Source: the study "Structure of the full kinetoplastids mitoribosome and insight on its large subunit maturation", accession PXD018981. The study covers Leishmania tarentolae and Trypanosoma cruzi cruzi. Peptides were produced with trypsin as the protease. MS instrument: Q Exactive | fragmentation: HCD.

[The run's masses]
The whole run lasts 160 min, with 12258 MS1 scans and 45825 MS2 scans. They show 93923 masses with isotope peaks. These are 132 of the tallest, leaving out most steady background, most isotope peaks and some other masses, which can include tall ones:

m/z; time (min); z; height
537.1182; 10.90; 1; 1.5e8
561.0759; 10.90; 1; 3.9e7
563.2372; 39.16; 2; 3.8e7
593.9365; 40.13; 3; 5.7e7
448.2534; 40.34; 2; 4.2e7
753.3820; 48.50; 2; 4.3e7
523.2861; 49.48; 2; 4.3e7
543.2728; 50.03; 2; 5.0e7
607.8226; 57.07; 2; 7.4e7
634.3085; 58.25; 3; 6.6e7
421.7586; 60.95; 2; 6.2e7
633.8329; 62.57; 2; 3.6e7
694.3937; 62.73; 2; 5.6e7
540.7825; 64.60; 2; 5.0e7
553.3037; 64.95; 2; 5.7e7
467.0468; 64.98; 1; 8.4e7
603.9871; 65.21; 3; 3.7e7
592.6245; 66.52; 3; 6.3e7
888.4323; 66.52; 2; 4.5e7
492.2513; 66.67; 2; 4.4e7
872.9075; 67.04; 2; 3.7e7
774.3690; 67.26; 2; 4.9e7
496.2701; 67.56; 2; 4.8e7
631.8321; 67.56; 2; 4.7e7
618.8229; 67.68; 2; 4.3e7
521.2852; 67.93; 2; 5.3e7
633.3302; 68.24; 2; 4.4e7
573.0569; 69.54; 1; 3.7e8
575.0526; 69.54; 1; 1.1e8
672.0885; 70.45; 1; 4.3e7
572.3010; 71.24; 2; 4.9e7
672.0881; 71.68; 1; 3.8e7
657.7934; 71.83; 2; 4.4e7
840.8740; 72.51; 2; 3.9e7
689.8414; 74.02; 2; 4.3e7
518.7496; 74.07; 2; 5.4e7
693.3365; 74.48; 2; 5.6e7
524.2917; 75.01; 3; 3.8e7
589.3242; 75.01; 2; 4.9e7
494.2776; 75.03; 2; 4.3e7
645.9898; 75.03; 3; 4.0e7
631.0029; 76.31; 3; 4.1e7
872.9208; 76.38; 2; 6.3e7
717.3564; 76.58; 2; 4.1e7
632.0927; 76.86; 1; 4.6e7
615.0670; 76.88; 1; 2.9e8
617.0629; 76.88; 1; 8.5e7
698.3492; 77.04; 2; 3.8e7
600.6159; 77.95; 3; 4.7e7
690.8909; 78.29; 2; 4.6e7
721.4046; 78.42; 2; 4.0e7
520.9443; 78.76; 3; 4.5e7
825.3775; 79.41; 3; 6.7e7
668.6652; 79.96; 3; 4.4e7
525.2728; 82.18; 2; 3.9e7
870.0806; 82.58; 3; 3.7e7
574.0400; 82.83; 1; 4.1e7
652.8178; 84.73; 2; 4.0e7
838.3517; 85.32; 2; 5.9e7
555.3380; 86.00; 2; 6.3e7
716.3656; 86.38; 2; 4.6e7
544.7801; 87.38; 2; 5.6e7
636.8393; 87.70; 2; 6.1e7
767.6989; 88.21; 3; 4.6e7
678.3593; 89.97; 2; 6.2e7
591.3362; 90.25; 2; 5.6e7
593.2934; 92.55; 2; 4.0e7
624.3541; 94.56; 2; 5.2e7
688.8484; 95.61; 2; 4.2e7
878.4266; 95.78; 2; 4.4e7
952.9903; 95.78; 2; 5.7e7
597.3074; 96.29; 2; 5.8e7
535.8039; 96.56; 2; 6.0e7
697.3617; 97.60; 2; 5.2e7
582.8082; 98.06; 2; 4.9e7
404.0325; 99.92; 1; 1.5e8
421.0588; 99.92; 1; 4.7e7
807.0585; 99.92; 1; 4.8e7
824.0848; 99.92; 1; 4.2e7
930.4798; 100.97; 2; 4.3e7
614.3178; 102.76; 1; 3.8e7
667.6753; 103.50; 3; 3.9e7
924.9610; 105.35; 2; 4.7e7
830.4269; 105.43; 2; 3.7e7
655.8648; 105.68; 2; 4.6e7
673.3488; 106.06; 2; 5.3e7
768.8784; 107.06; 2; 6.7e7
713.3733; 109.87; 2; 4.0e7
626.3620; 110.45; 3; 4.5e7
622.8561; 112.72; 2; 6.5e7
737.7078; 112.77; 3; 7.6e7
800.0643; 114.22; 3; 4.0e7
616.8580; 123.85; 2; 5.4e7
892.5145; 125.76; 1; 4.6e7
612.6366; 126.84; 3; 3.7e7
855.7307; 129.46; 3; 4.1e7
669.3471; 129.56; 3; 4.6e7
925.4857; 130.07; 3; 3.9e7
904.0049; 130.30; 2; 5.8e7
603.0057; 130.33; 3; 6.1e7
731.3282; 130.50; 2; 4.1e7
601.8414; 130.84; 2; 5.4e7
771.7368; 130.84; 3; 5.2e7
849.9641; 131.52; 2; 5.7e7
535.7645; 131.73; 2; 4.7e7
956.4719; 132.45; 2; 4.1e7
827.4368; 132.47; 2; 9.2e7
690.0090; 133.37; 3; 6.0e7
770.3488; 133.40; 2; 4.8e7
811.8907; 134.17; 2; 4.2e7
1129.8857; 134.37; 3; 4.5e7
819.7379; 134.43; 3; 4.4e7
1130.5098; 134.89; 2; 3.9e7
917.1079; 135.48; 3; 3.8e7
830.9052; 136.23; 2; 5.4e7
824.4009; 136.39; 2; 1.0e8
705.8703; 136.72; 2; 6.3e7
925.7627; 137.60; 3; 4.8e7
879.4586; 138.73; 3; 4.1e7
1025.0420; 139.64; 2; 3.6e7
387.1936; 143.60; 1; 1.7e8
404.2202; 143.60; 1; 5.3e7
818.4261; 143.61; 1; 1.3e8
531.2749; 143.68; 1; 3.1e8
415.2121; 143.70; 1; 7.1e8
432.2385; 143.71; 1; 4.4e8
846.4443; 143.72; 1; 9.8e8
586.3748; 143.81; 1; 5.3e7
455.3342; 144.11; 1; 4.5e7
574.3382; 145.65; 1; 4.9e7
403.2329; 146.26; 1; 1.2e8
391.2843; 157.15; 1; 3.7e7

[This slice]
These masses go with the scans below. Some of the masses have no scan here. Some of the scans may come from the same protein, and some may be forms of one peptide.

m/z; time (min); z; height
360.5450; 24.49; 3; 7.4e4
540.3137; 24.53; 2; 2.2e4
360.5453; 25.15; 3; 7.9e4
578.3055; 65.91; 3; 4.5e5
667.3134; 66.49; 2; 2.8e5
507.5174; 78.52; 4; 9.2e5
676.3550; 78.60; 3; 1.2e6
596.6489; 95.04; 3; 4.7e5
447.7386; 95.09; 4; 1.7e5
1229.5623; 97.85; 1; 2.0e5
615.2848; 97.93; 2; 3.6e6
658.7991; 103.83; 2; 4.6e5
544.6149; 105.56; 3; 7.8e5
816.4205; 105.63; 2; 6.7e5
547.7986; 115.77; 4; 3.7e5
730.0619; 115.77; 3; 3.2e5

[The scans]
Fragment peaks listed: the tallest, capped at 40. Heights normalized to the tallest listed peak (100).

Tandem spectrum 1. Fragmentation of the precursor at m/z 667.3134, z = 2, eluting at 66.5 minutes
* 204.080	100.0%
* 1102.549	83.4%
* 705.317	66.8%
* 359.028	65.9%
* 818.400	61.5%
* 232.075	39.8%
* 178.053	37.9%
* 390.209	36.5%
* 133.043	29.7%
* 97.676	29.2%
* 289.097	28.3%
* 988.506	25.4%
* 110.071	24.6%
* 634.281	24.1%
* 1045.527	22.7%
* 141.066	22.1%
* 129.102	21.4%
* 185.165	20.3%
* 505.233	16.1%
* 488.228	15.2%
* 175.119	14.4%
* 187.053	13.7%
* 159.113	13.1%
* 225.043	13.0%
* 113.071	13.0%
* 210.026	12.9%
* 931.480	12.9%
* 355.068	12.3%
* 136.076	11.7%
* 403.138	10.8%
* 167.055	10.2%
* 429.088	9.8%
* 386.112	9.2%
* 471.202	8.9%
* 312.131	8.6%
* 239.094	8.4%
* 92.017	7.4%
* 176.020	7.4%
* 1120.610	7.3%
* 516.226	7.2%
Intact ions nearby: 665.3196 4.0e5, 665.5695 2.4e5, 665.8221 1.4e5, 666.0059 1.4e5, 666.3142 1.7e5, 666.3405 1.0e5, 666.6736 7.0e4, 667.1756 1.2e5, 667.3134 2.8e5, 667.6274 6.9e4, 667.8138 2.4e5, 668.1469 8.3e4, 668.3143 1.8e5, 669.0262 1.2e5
Matches:
#1 C(cam)AGGGLLAEDASGR (confidence 0.99)
Source protein: EngB-type G domain-containing protein (LtaPh_2206751, A0A640KFP8)
Fragment ions: 175.119 -> y(1) | 390.209 -> y(4) | 505.233 -> y(5) | 634.281 -> y(6) | 705.317 -> y(7) | 818.400 -> y(8) | 931.480 -> y(9) | 988.506 -> y(10) | 1045.527 -> y(11) | 1102.549 -> y(12) | 232.075 -> b(2) | 289.097 -> b(3) | 403.138 -> b(5) | 516.226 -> b(6) | 133.043 -> a(1) | 204.080 -> a(2) | 488.228 -> a(6)

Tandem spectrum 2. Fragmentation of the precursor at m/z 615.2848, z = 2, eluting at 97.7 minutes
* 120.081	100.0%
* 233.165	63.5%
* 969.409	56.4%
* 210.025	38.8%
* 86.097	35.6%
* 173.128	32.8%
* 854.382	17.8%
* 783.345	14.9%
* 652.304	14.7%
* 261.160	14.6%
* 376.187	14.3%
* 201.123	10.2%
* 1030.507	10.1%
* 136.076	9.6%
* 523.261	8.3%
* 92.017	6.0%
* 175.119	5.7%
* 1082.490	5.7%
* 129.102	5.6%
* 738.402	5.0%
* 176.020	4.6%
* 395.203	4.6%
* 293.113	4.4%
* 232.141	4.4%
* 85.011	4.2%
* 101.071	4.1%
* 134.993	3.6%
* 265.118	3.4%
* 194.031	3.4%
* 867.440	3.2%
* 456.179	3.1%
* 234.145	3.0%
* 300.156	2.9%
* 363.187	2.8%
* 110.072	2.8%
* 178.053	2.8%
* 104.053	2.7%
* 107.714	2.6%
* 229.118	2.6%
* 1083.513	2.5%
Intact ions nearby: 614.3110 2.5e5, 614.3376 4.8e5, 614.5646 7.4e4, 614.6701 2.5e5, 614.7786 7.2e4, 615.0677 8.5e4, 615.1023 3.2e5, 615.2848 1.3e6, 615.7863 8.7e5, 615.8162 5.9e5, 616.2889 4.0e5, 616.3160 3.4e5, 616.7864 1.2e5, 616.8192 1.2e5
Matches:
#1 FLDAMEQYGR (confidence 0.99)
Source protein: EngB-type G domain-containing protein (LtaPh_2206751, A0A640KFP8)
Fragment ions: 175.119 -> y(1) | 232.141 -> y(2) | 395.203 -> y(3) | 523.261 -> y(4) | 652.304 -> y(5) | 783.345 -> y(6) | 854.382 -> y(7) | 969.409 -> y(8) | 1082.490 -> y(9) | 261.160 -> b(2) | 376.187 -> b(3) | 233.165 -> a(2) | 229.118 -> internal-LD | 300.156 -> internal-LDA | 86.097 -> L/I immonium | 101.071 -> Q immonium | 104.053 -> M immonium | 120.081 -> F immonium | 136.076 -> Y immonium
Apparently also in the isolation window: TVYEYLVESK, 2+, precursor 615.82. Ions: 201.123 -> b(2) | 234.145 -> y(2) | 363.187 -> y(3) | 738.402 -> y(6) | 867.440 -> y(7) | 1030.507 -> y(8)

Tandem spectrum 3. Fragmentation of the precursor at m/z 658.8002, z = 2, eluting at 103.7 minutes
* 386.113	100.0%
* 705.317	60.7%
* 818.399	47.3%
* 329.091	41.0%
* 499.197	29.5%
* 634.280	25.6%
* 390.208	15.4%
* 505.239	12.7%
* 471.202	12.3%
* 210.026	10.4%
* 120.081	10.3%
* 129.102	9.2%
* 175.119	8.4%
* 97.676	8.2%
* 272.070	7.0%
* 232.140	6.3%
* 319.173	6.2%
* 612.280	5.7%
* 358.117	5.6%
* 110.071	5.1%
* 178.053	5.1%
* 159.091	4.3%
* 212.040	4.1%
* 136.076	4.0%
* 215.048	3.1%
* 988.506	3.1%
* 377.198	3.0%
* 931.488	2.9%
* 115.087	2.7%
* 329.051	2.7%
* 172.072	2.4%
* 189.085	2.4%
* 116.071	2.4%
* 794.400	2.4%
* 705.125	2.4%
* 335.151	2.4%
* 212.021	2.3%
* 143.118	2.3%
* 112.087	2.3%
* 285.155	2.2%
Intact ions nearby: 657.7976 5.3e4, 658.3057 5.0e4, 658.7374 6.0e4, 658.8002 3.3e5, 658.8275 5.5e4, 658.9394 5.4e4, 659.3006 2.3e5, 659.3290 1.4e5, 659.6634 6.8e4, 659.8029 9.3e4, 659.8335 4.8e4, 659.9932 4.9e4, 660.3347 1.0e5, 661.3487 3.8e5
Relative to scan 1, the neutral mass is about 17.03 Da lighter. Shared peaks include that scan's y(1), y(4), y(5), y(6), y(7), y(8), y(9) and y(10). Moved by the same mass: that scan's b(2) to 215.048, b(3) to 272.070, b(5) to 386.113, b(6) to 499.197.
Matches:
#1 C(pyrocam)AGGGLLAEDASGR (confidence 0.75)
Source protein: EngB-type G domain-containing protein (LtaPh_2206751, A0A640KFP8), if the peptide is right
Fragment ions: 175.119 -> y(1) | 232.140 -> y(2) | 319.173 -> y(3) | 390.208 -> y(4) | 505.239 -> y(5) | 634.280 -> y(6) | 705.317 -> y(7) | 818.399 -> y(8) | 931.488 -> y(9) | 988.506 -> y(10) | 215.048 -> b(2) | 272.070 -> b(3) | 329.091 -> b(4) | 386.113 -> b(5) | 499.197 -> b(6) | 612.280 -> b(7) | 358.117 -> a(5) | 471.202 -> a(6) | 172.072 -> internal-GGG | 285.155 -> internal-GGGL | 112.087 -> R-NH3 immonium

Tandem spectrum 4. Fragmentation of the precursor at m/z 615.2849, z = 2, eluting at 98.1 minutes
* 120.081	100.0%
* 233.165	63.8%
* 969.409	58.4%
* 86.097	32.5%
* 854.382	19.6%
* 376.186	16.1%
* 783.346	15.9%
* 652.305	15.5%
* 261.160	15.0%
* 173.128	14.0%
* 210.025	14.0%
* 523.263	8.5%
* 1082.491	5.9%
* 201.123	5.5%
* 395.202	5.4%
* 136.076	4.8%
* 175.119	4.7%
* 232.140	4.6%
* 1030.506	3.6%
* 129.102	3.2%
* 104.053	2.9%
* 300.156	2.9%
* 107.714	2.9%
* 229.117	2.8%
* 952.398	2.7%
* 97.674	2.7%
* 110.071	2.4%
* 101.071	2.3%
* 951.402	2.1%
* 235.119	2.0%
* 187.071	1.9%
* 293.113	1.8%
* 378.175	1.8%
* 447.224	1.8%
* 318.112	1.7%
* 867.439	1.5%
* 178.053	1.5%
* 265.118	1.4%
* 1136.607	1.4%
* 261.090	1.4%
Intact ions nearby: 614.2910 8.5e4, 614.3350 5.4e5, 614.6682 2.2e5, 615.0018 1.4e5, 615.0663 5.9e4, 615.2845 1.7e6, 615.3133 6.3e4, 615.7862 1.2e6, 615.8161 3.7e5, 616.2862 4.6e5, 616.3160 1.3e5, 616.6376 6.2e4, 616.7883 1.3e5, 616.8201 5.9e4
The same precursor as scan 2 and at about the same time. The peaks in common include that scan's y(2), y(3), y(4), y(5), y(6), y(7), y(8) and y(9).
Matches:
#1 FLDAMEQYGR (confidence 0.99)
Source protein: EngB-type G domain-containing protein (LtaPh_2206751, A0A640KFP8)
Fragment ions: 175.119 -> y(1) | 232.140 -> y(2) | 395.202 -> y(3) | 523.263 -> y(4) | 652.305 -> y(5) | 783.346 -> y(6) | 854.382 -> y(7) | 969.409 -> y(8) | 1082.491 -> y(9) | 261.160 -> b(2) | 376.186 -> b(3) | 447.224 -> b(4) | 378.175 -> y(3)-NH3 | 951.402 -> y(8)-H2O | 233.165 -> a(2) | 187.071 -> internal-DA | 201.123 -> internal-LD-CO | 229.117 -> internal-LD | 261.090 -> internal-ME | 300.156 -> internal-LDA | 318.112 -> internal-DAM | 86.097 -> L/I immonium | 101.071 -> Q immonium | 104.053 -> M immonium | 120.081 -> F immonium | 136.076 -> Y immonium

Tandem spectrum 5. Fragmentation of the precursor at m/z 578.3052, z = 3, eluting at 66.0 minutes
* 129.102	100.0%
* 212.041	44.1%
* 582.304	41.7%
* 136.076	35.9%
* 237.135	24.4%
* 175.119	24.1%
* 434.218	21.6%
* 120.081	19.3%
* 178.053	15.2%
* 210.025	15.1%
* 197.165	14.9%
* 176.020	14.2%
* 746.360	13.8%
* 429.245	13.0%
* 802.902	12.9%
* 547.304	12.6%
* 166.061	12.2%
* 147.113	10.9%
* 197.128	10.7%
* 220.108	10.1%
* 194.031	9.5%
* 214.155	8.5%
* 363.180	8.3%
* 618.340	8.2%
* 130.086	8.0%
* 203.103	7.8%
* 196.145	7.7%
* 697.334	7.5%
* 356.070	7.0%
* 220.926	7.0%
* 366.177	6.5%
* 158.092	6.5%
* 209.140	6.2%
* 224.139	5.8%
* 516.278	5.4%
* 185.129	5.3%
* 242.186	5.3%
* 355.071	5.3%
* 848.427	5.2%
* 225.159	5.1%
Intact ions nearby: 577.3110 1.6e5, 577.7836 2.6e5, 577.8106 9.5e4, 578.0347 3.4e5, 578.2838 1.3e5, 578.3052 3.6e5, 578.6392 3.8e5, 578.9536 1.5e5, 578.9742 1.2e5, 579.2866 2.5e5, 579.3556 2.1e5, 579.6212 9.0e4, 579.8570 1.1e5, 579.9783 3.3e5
Matches:
#1 KIQTREEETALAGMR (confidence 0.99)
Source protein: EngB-type G domain-containing protein (LtaPh_2206751, A0A640KFP8)
Fragment ions: 175.119 -> y(1) | 363.180 -> y(3) | 434.218 -> y(4) | 547.304 -> y(5) | 618.340 -> y(6) | 848.427 -> y(8) | 746.360 -> y(13)++ | 802.902 -> y(14)++ | 242.186 -> b(2) | 158.092 -> y(1)-NH3 | 225.159 -> b(2)-NH3

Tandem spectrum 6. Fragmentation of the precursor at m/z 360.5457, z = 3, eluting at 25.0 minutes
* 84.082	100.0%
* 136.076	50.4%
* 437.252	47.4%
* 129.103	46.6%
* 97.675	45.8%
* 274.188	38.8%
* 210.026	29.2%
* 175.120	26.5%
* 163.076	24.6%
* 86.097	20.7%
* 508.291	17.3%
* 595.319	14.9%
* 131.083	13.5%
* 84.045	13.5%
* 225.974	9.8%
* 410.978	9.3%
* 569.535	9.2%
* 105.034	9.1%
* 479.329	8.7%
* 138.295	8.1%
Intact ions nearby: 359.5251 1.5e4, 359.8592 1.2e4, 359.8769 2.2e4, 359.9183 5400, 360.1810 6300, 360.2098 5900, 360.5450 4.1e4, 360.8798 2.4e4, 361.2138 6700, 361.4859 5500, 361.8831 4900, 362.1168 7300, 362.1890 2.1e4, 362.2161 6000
Matches:
#1 KKEVSAYVR (confidence 0.99)
Source protein: EngB-type G domain-containing protein (LtaPh_2206751, A0A640KFP8)
Fragment ions: 175.120 -> y(1) | 274.188 -> y(2) | 437.252 -> y(3) | 508.291 -> y(4) | 595.319 -> y(5) | 129.103 -> b(2)++ | 84.045 -> E-H2O immonium | 84.082 -> K-NH3 immonium | 136.076 -> Y immonium

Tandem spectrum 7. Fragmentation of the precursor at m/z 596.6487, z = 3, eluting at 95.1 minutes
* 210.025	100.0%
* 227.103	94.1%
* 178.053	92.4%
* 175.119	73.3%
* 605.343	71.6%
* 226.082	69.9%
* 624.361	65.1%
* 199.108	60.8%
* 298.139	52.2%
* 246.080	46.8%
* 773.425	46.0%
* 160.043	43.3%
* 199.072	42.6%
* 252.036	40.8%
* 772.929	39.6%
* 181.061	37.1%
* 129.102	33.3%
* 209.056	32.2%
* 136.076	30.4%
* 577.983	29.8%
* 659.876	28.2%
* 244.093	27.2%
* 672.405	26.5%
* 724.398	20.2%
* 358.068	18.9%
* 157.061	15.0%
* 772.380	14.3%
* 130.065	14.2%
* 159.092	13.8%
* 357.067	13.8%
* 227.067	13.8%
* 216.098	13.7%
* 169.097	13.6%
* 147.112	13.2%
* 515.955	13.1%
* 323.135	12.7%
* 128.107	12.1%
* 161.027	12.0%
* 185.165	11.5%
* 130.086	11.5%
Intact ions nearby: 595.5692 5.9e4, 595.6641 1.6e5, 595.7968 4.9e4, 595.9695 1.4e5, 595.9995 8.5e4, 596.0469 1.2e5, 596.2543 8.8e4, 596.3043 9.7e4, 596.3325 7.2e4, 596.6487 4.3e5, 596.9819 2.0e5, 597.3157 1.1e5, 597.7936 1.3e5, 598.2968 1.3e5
Matches:
#1 ENPEAPWAALHQLRR (confidence 0.90)
Source protein: EngB-type G domain-containing protein (LtaPh_2206751, A0A640KFP8)
Fragment ions: 175.119 -> y(1) | 624.361 -> y(10)++ | 659.876 -> y(11)++ | 724.398 -> y(12)++ | 772.929 -> y(13)++ | 244.093 -> b(2) | 226.082 -> b(2)-H2O | 227.067 -> b(2)-NH3 | 323.135 -> b(3)-H2O | 216.098 -> a(2) | 298.139 -> internal-PEA | 159.092 -> W immonium | 773.425 -> y(13)++ isotope

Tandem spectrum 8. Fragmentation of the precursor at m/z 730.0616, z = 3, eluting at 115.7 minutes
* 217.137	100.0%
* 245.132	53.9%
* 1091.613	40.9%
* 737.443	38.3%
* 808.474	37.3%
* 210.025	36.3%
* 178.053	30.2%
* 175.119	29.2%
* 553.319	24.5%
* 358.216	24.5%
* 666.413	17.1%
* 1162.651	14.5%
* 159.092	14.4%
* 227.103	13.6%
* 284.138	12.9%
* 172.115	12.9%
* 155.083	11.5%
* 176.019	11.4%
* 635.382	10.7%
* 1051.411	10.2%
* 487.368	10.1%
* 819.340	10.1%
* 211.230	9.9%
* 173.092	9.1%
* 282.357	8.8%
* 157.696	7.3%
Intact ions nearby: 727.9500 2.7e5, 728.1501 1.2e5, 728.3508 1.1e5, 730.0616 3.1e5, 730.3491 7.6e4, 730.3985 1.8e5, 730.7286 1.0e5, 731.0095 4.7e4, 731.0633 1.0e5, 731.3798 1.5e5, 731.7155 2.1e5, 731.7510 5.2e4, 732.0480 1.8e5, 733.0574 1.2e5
Matches:
#1 MLLAKENPEAPWAALHQLR (confidence 0.99)
Source protein: EngB-type G domain-containing protein (LtaPh_2206751, A0A640KFP8)
Fragment ions: 175.119 -> y(1) | 553.319 -> y(4) | 737.443 -> y(6) | 808.474 -> y(7) | 1091.613 -> y(9) | 1162.651 -> y(10) | 245.132 -> b(2) | 358.216 -> b(3) | 217.137 -> a(2) | 227.103 -> internal-PE | 284.138 -> internal-PW | 159.092 -> W immonium

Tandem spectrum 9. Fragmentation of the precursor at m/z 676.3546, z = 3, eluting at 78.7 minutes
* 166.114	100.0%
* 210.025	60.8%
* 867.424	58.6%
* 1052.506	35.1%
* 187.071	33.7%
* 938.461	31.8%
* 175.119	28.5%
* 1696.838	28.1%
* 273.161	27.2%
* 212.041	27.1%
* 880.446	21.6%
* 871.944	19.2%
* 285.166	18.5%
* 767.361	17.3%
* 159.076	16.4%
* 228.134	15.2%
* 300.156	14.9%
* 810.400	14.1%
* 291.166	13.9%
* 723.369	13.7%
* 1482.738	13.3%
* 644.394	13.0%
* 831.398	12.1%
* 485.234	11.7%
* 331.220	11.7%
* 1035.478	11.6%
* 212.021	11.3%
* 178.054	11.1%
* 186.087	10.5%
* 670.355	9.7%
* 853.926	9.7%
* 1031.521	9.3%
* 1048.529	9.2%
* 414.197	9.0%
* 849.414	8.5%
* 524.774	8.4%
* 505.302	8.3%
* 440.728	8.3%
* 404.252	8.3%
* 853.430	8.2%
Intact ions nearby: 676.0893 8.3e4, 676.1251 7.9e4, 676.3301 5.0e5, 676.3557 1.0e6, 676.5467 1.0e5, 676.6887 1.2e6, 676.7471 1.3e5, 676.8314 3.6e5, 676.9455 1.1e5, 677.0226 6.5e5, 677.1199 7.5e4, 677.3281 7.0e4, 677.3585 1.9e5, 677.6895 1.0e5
Matches:
#1 AGRPC(cam)GPALVSISTDVDRR (confidence 0.90)
Source protein: EngB-type G domain-containing protein (LtaPh_2206751, A0A640KFP8)
Fragment ions: 175.119 -> y(1) | 331.220 -> y(2) | 166.114 -> y(2)++ | 273.161 -> y(4)++ | 1048.529 -> y(9) | 524.774 -> y(9)++ | 871.944 -> y(16)++ | 285.166 -> b(3) | 767.361 -> b(8) | 880.446 -> b(9) | 440.728 -> b(9)++ | 1482.738 -> b(15) | 1696.838 -> b(17) | 831.398 -> y(7)-NH3 | 1031.521 -> y(9)-NH3 | 670.355 -> prec-H2O+++
Apparently also in the isolation window: DALNAGSSMTLGSK, 2+, precursor 676.33. Ions: 187.071 -> b(2) | 291.166 -> y(3) | 300.156 -> b(3) | 404.252 -> y(4) | 414.197 -> b(4) | 485.234 -> b(5) | 505.302 -> y(5) | 723.369 -> y(7) | 810.400 -> y(8) | 867.424 -> y(9) | 938.461 -> y(10) | 1052.506 -> y(11)

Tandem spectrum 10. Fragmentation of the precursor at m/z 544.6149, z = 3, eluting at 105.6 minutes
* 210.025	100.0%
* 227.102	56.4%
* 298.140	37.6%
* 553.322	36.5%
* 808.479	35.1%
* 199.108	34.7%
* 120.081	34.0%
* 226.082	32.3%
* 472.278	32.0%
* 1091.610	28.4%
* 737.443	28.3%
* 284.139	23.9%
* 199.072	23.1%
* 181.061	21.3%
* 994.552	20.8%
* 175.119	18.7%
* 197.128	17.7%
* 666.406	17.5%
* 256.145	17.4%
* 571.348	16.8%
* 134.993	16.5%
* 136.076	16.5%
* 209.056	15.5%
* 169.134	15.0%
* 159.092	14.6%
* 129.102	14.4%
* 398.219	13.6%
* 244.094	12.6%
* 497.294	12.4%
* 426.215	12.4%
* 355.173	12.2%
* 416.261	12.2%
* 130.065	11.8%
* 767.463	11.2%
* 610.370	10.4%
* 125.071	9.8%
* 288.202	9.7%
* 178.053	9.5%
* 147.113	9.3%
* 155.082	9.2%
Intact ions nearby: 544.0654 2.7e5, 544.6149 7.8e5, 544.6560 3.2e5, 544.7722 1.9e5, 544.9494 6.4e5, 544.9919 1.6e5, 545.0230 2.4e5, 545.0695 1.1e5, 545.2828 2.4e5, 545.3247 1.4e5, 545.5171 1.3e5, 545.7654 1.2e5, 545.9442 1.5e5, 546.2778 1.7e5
Compared with scan 8, this peptide measures about 556.34 Da lighter. Recurring here: scan 8's y(1), y(4), y(6), y(7) and y(9).
Matches:
#1 ENPEAPWAALHQLR (confidence 0.99)
Source protein: EngB-type G domain-containing protein (LtaPh_2206751, A0A640KFP8)
Fragment ions: 175.119 -> y(1) | 288.202 -> y(2) | 416.261 -> y(3) | 553.322 -> y(4) | 666.406 -> y(5) | 737.443 -> y(6) | 808.479 -> y(7) | 994.552 -> y(8) | 1091.610 -> y(9) | 244.094 -> b(2) | 226.082 -> b(2)-H2O | 298.140 -> internal-PEA | 426.215 -> internal-APWA | 159.092 -> W immonium
Apparently also in the isolation window: LFHVIPGTPVVPVEK, 3+, precursor 544.66. Ions: 147.113 -> y(1) | 398.219 -> b(3) | 472.278 -> y(4) | 571.348 -> y(5) | 610.370 -> b(5) | 767.463 -> y(7)

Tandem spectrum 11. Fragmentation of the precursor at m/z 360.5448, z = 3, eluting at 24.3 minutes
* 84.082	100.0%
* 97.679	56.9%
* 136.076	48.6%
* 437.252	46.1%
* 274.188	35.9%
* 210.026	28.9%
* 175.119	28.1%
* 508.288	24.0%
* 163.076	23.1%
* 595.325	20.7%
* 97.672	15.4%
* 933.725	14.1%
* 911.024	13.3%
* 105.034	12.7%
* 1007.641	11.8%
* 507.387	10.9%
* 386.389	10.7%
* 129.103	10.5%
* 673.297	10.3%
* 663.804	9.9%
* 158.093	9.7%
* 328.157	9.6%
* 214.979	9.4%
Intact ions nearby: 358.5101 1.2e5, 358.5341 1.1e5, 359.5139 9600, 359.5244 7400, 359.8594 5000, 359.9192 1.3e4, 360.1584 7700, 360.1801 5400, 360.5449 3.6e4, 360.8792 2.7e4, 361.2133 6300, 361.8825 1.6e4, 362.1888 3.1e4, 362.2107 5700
The same precursor as scan 6. The peaks in common include that scan's b(2)++, y(1), y(2), y(3), y(4) and y(5).
Matches:
#1 KKEVSAYVR (confidence 0.99)
Source protein: EngB-type G domain-containing protein (LtaPh_2206751, A0A640KFP8)
Fragment ions: 175.119 -> y(1) | 274.188 -> y(2) | 437.252 -> y(3) | 508.288 -> y(4) | 595.325 -> y(5) | 129.103 -> b(2)++ | 158.093 -> y(1)-NH3 | 84.082 -> K-NH3 immonium | 136.076 -> Y immonium

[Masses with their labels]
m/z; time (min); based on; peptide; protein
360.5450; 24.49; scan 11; KKEVSAYVR; EngB-type G domain-containing protein (A0A640KFP8)
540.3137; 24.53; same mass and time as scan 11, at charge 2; KKEVSAYVR; EngB-type G domain-containing protein (A0A640KFP8)
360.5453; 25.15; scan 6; KKEVSAYVR; EngB-type G domain-containing protein (A0A640KFP8)
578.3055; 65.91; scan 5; KIQTREEETALAGMR; EngB-type G domain-containing protein (A0A640KFP8)
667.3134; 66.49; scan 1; C(cam)AGGGLLAEDASGR; EngB-type G domain-containing protein (A0A640KFP8)
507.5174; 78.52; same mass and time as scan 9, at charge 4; AGRPC(cam)GPALVSISTDVDRR; EngB-type G domain-containing protein (A0A640KFP8)
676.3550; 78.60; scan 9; AGRPC(cam)GPALVSISTDVDRR; EngB-type G domain-containing protein (A0A640KFP8)
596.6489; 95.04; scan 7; ENPEAPWAALHQLRR; EngB-type G domain-containing protein (A0A640KFP8)
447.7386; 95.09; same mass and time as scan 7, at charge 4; ENPEAPWAALHQLRR; EngB-type G domain-containing protein (A0A640KFP8)
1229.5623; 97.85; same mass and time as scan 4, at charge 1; FLDAMEQYGR; EngB-type G domain-containing protein (A0A640KFP8)
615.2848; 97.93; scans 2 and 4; FLDAMEQYGR; EngB-type G domain-containing protein (A0A640KFP8)
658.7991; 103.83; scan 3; C(pyrocam)AGGGLLAEDASGR (uncertain); EngB-type G domain-containing protein (A0A640KFP8), if the peptide is right
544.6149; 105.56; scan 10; ENPEAPWAALHQLR; EngB-type G domain-containing protein (A0A640KFP8)
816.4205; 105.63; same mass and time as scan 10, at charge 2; ENPEAPWAALHQLR; EngB-type G domain-containing protein (A0A640KFP8)
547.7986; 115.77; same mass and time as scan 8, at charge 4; MLLAKENPEAPWAALHQLR; EngB-type G domain-containing protein (A0A640KFP8)
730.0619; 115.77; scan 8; MLLAKENPEAPWAALHQLR; EngB-type G domain-containing protein (A0A640KFP8)

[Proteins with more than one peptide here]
- Scans 1, 2, 4, 5, 6, 7, 8, 9, 10 and 11: 8 peptides of EngB-type G domain-containing protein (LtaPh_2206751, A0A640KFP8). These scans cover residues 954-963, 984-997, 1003-1021 and 1032-1075 of its 1155 residues. Scan 3 may belong here too.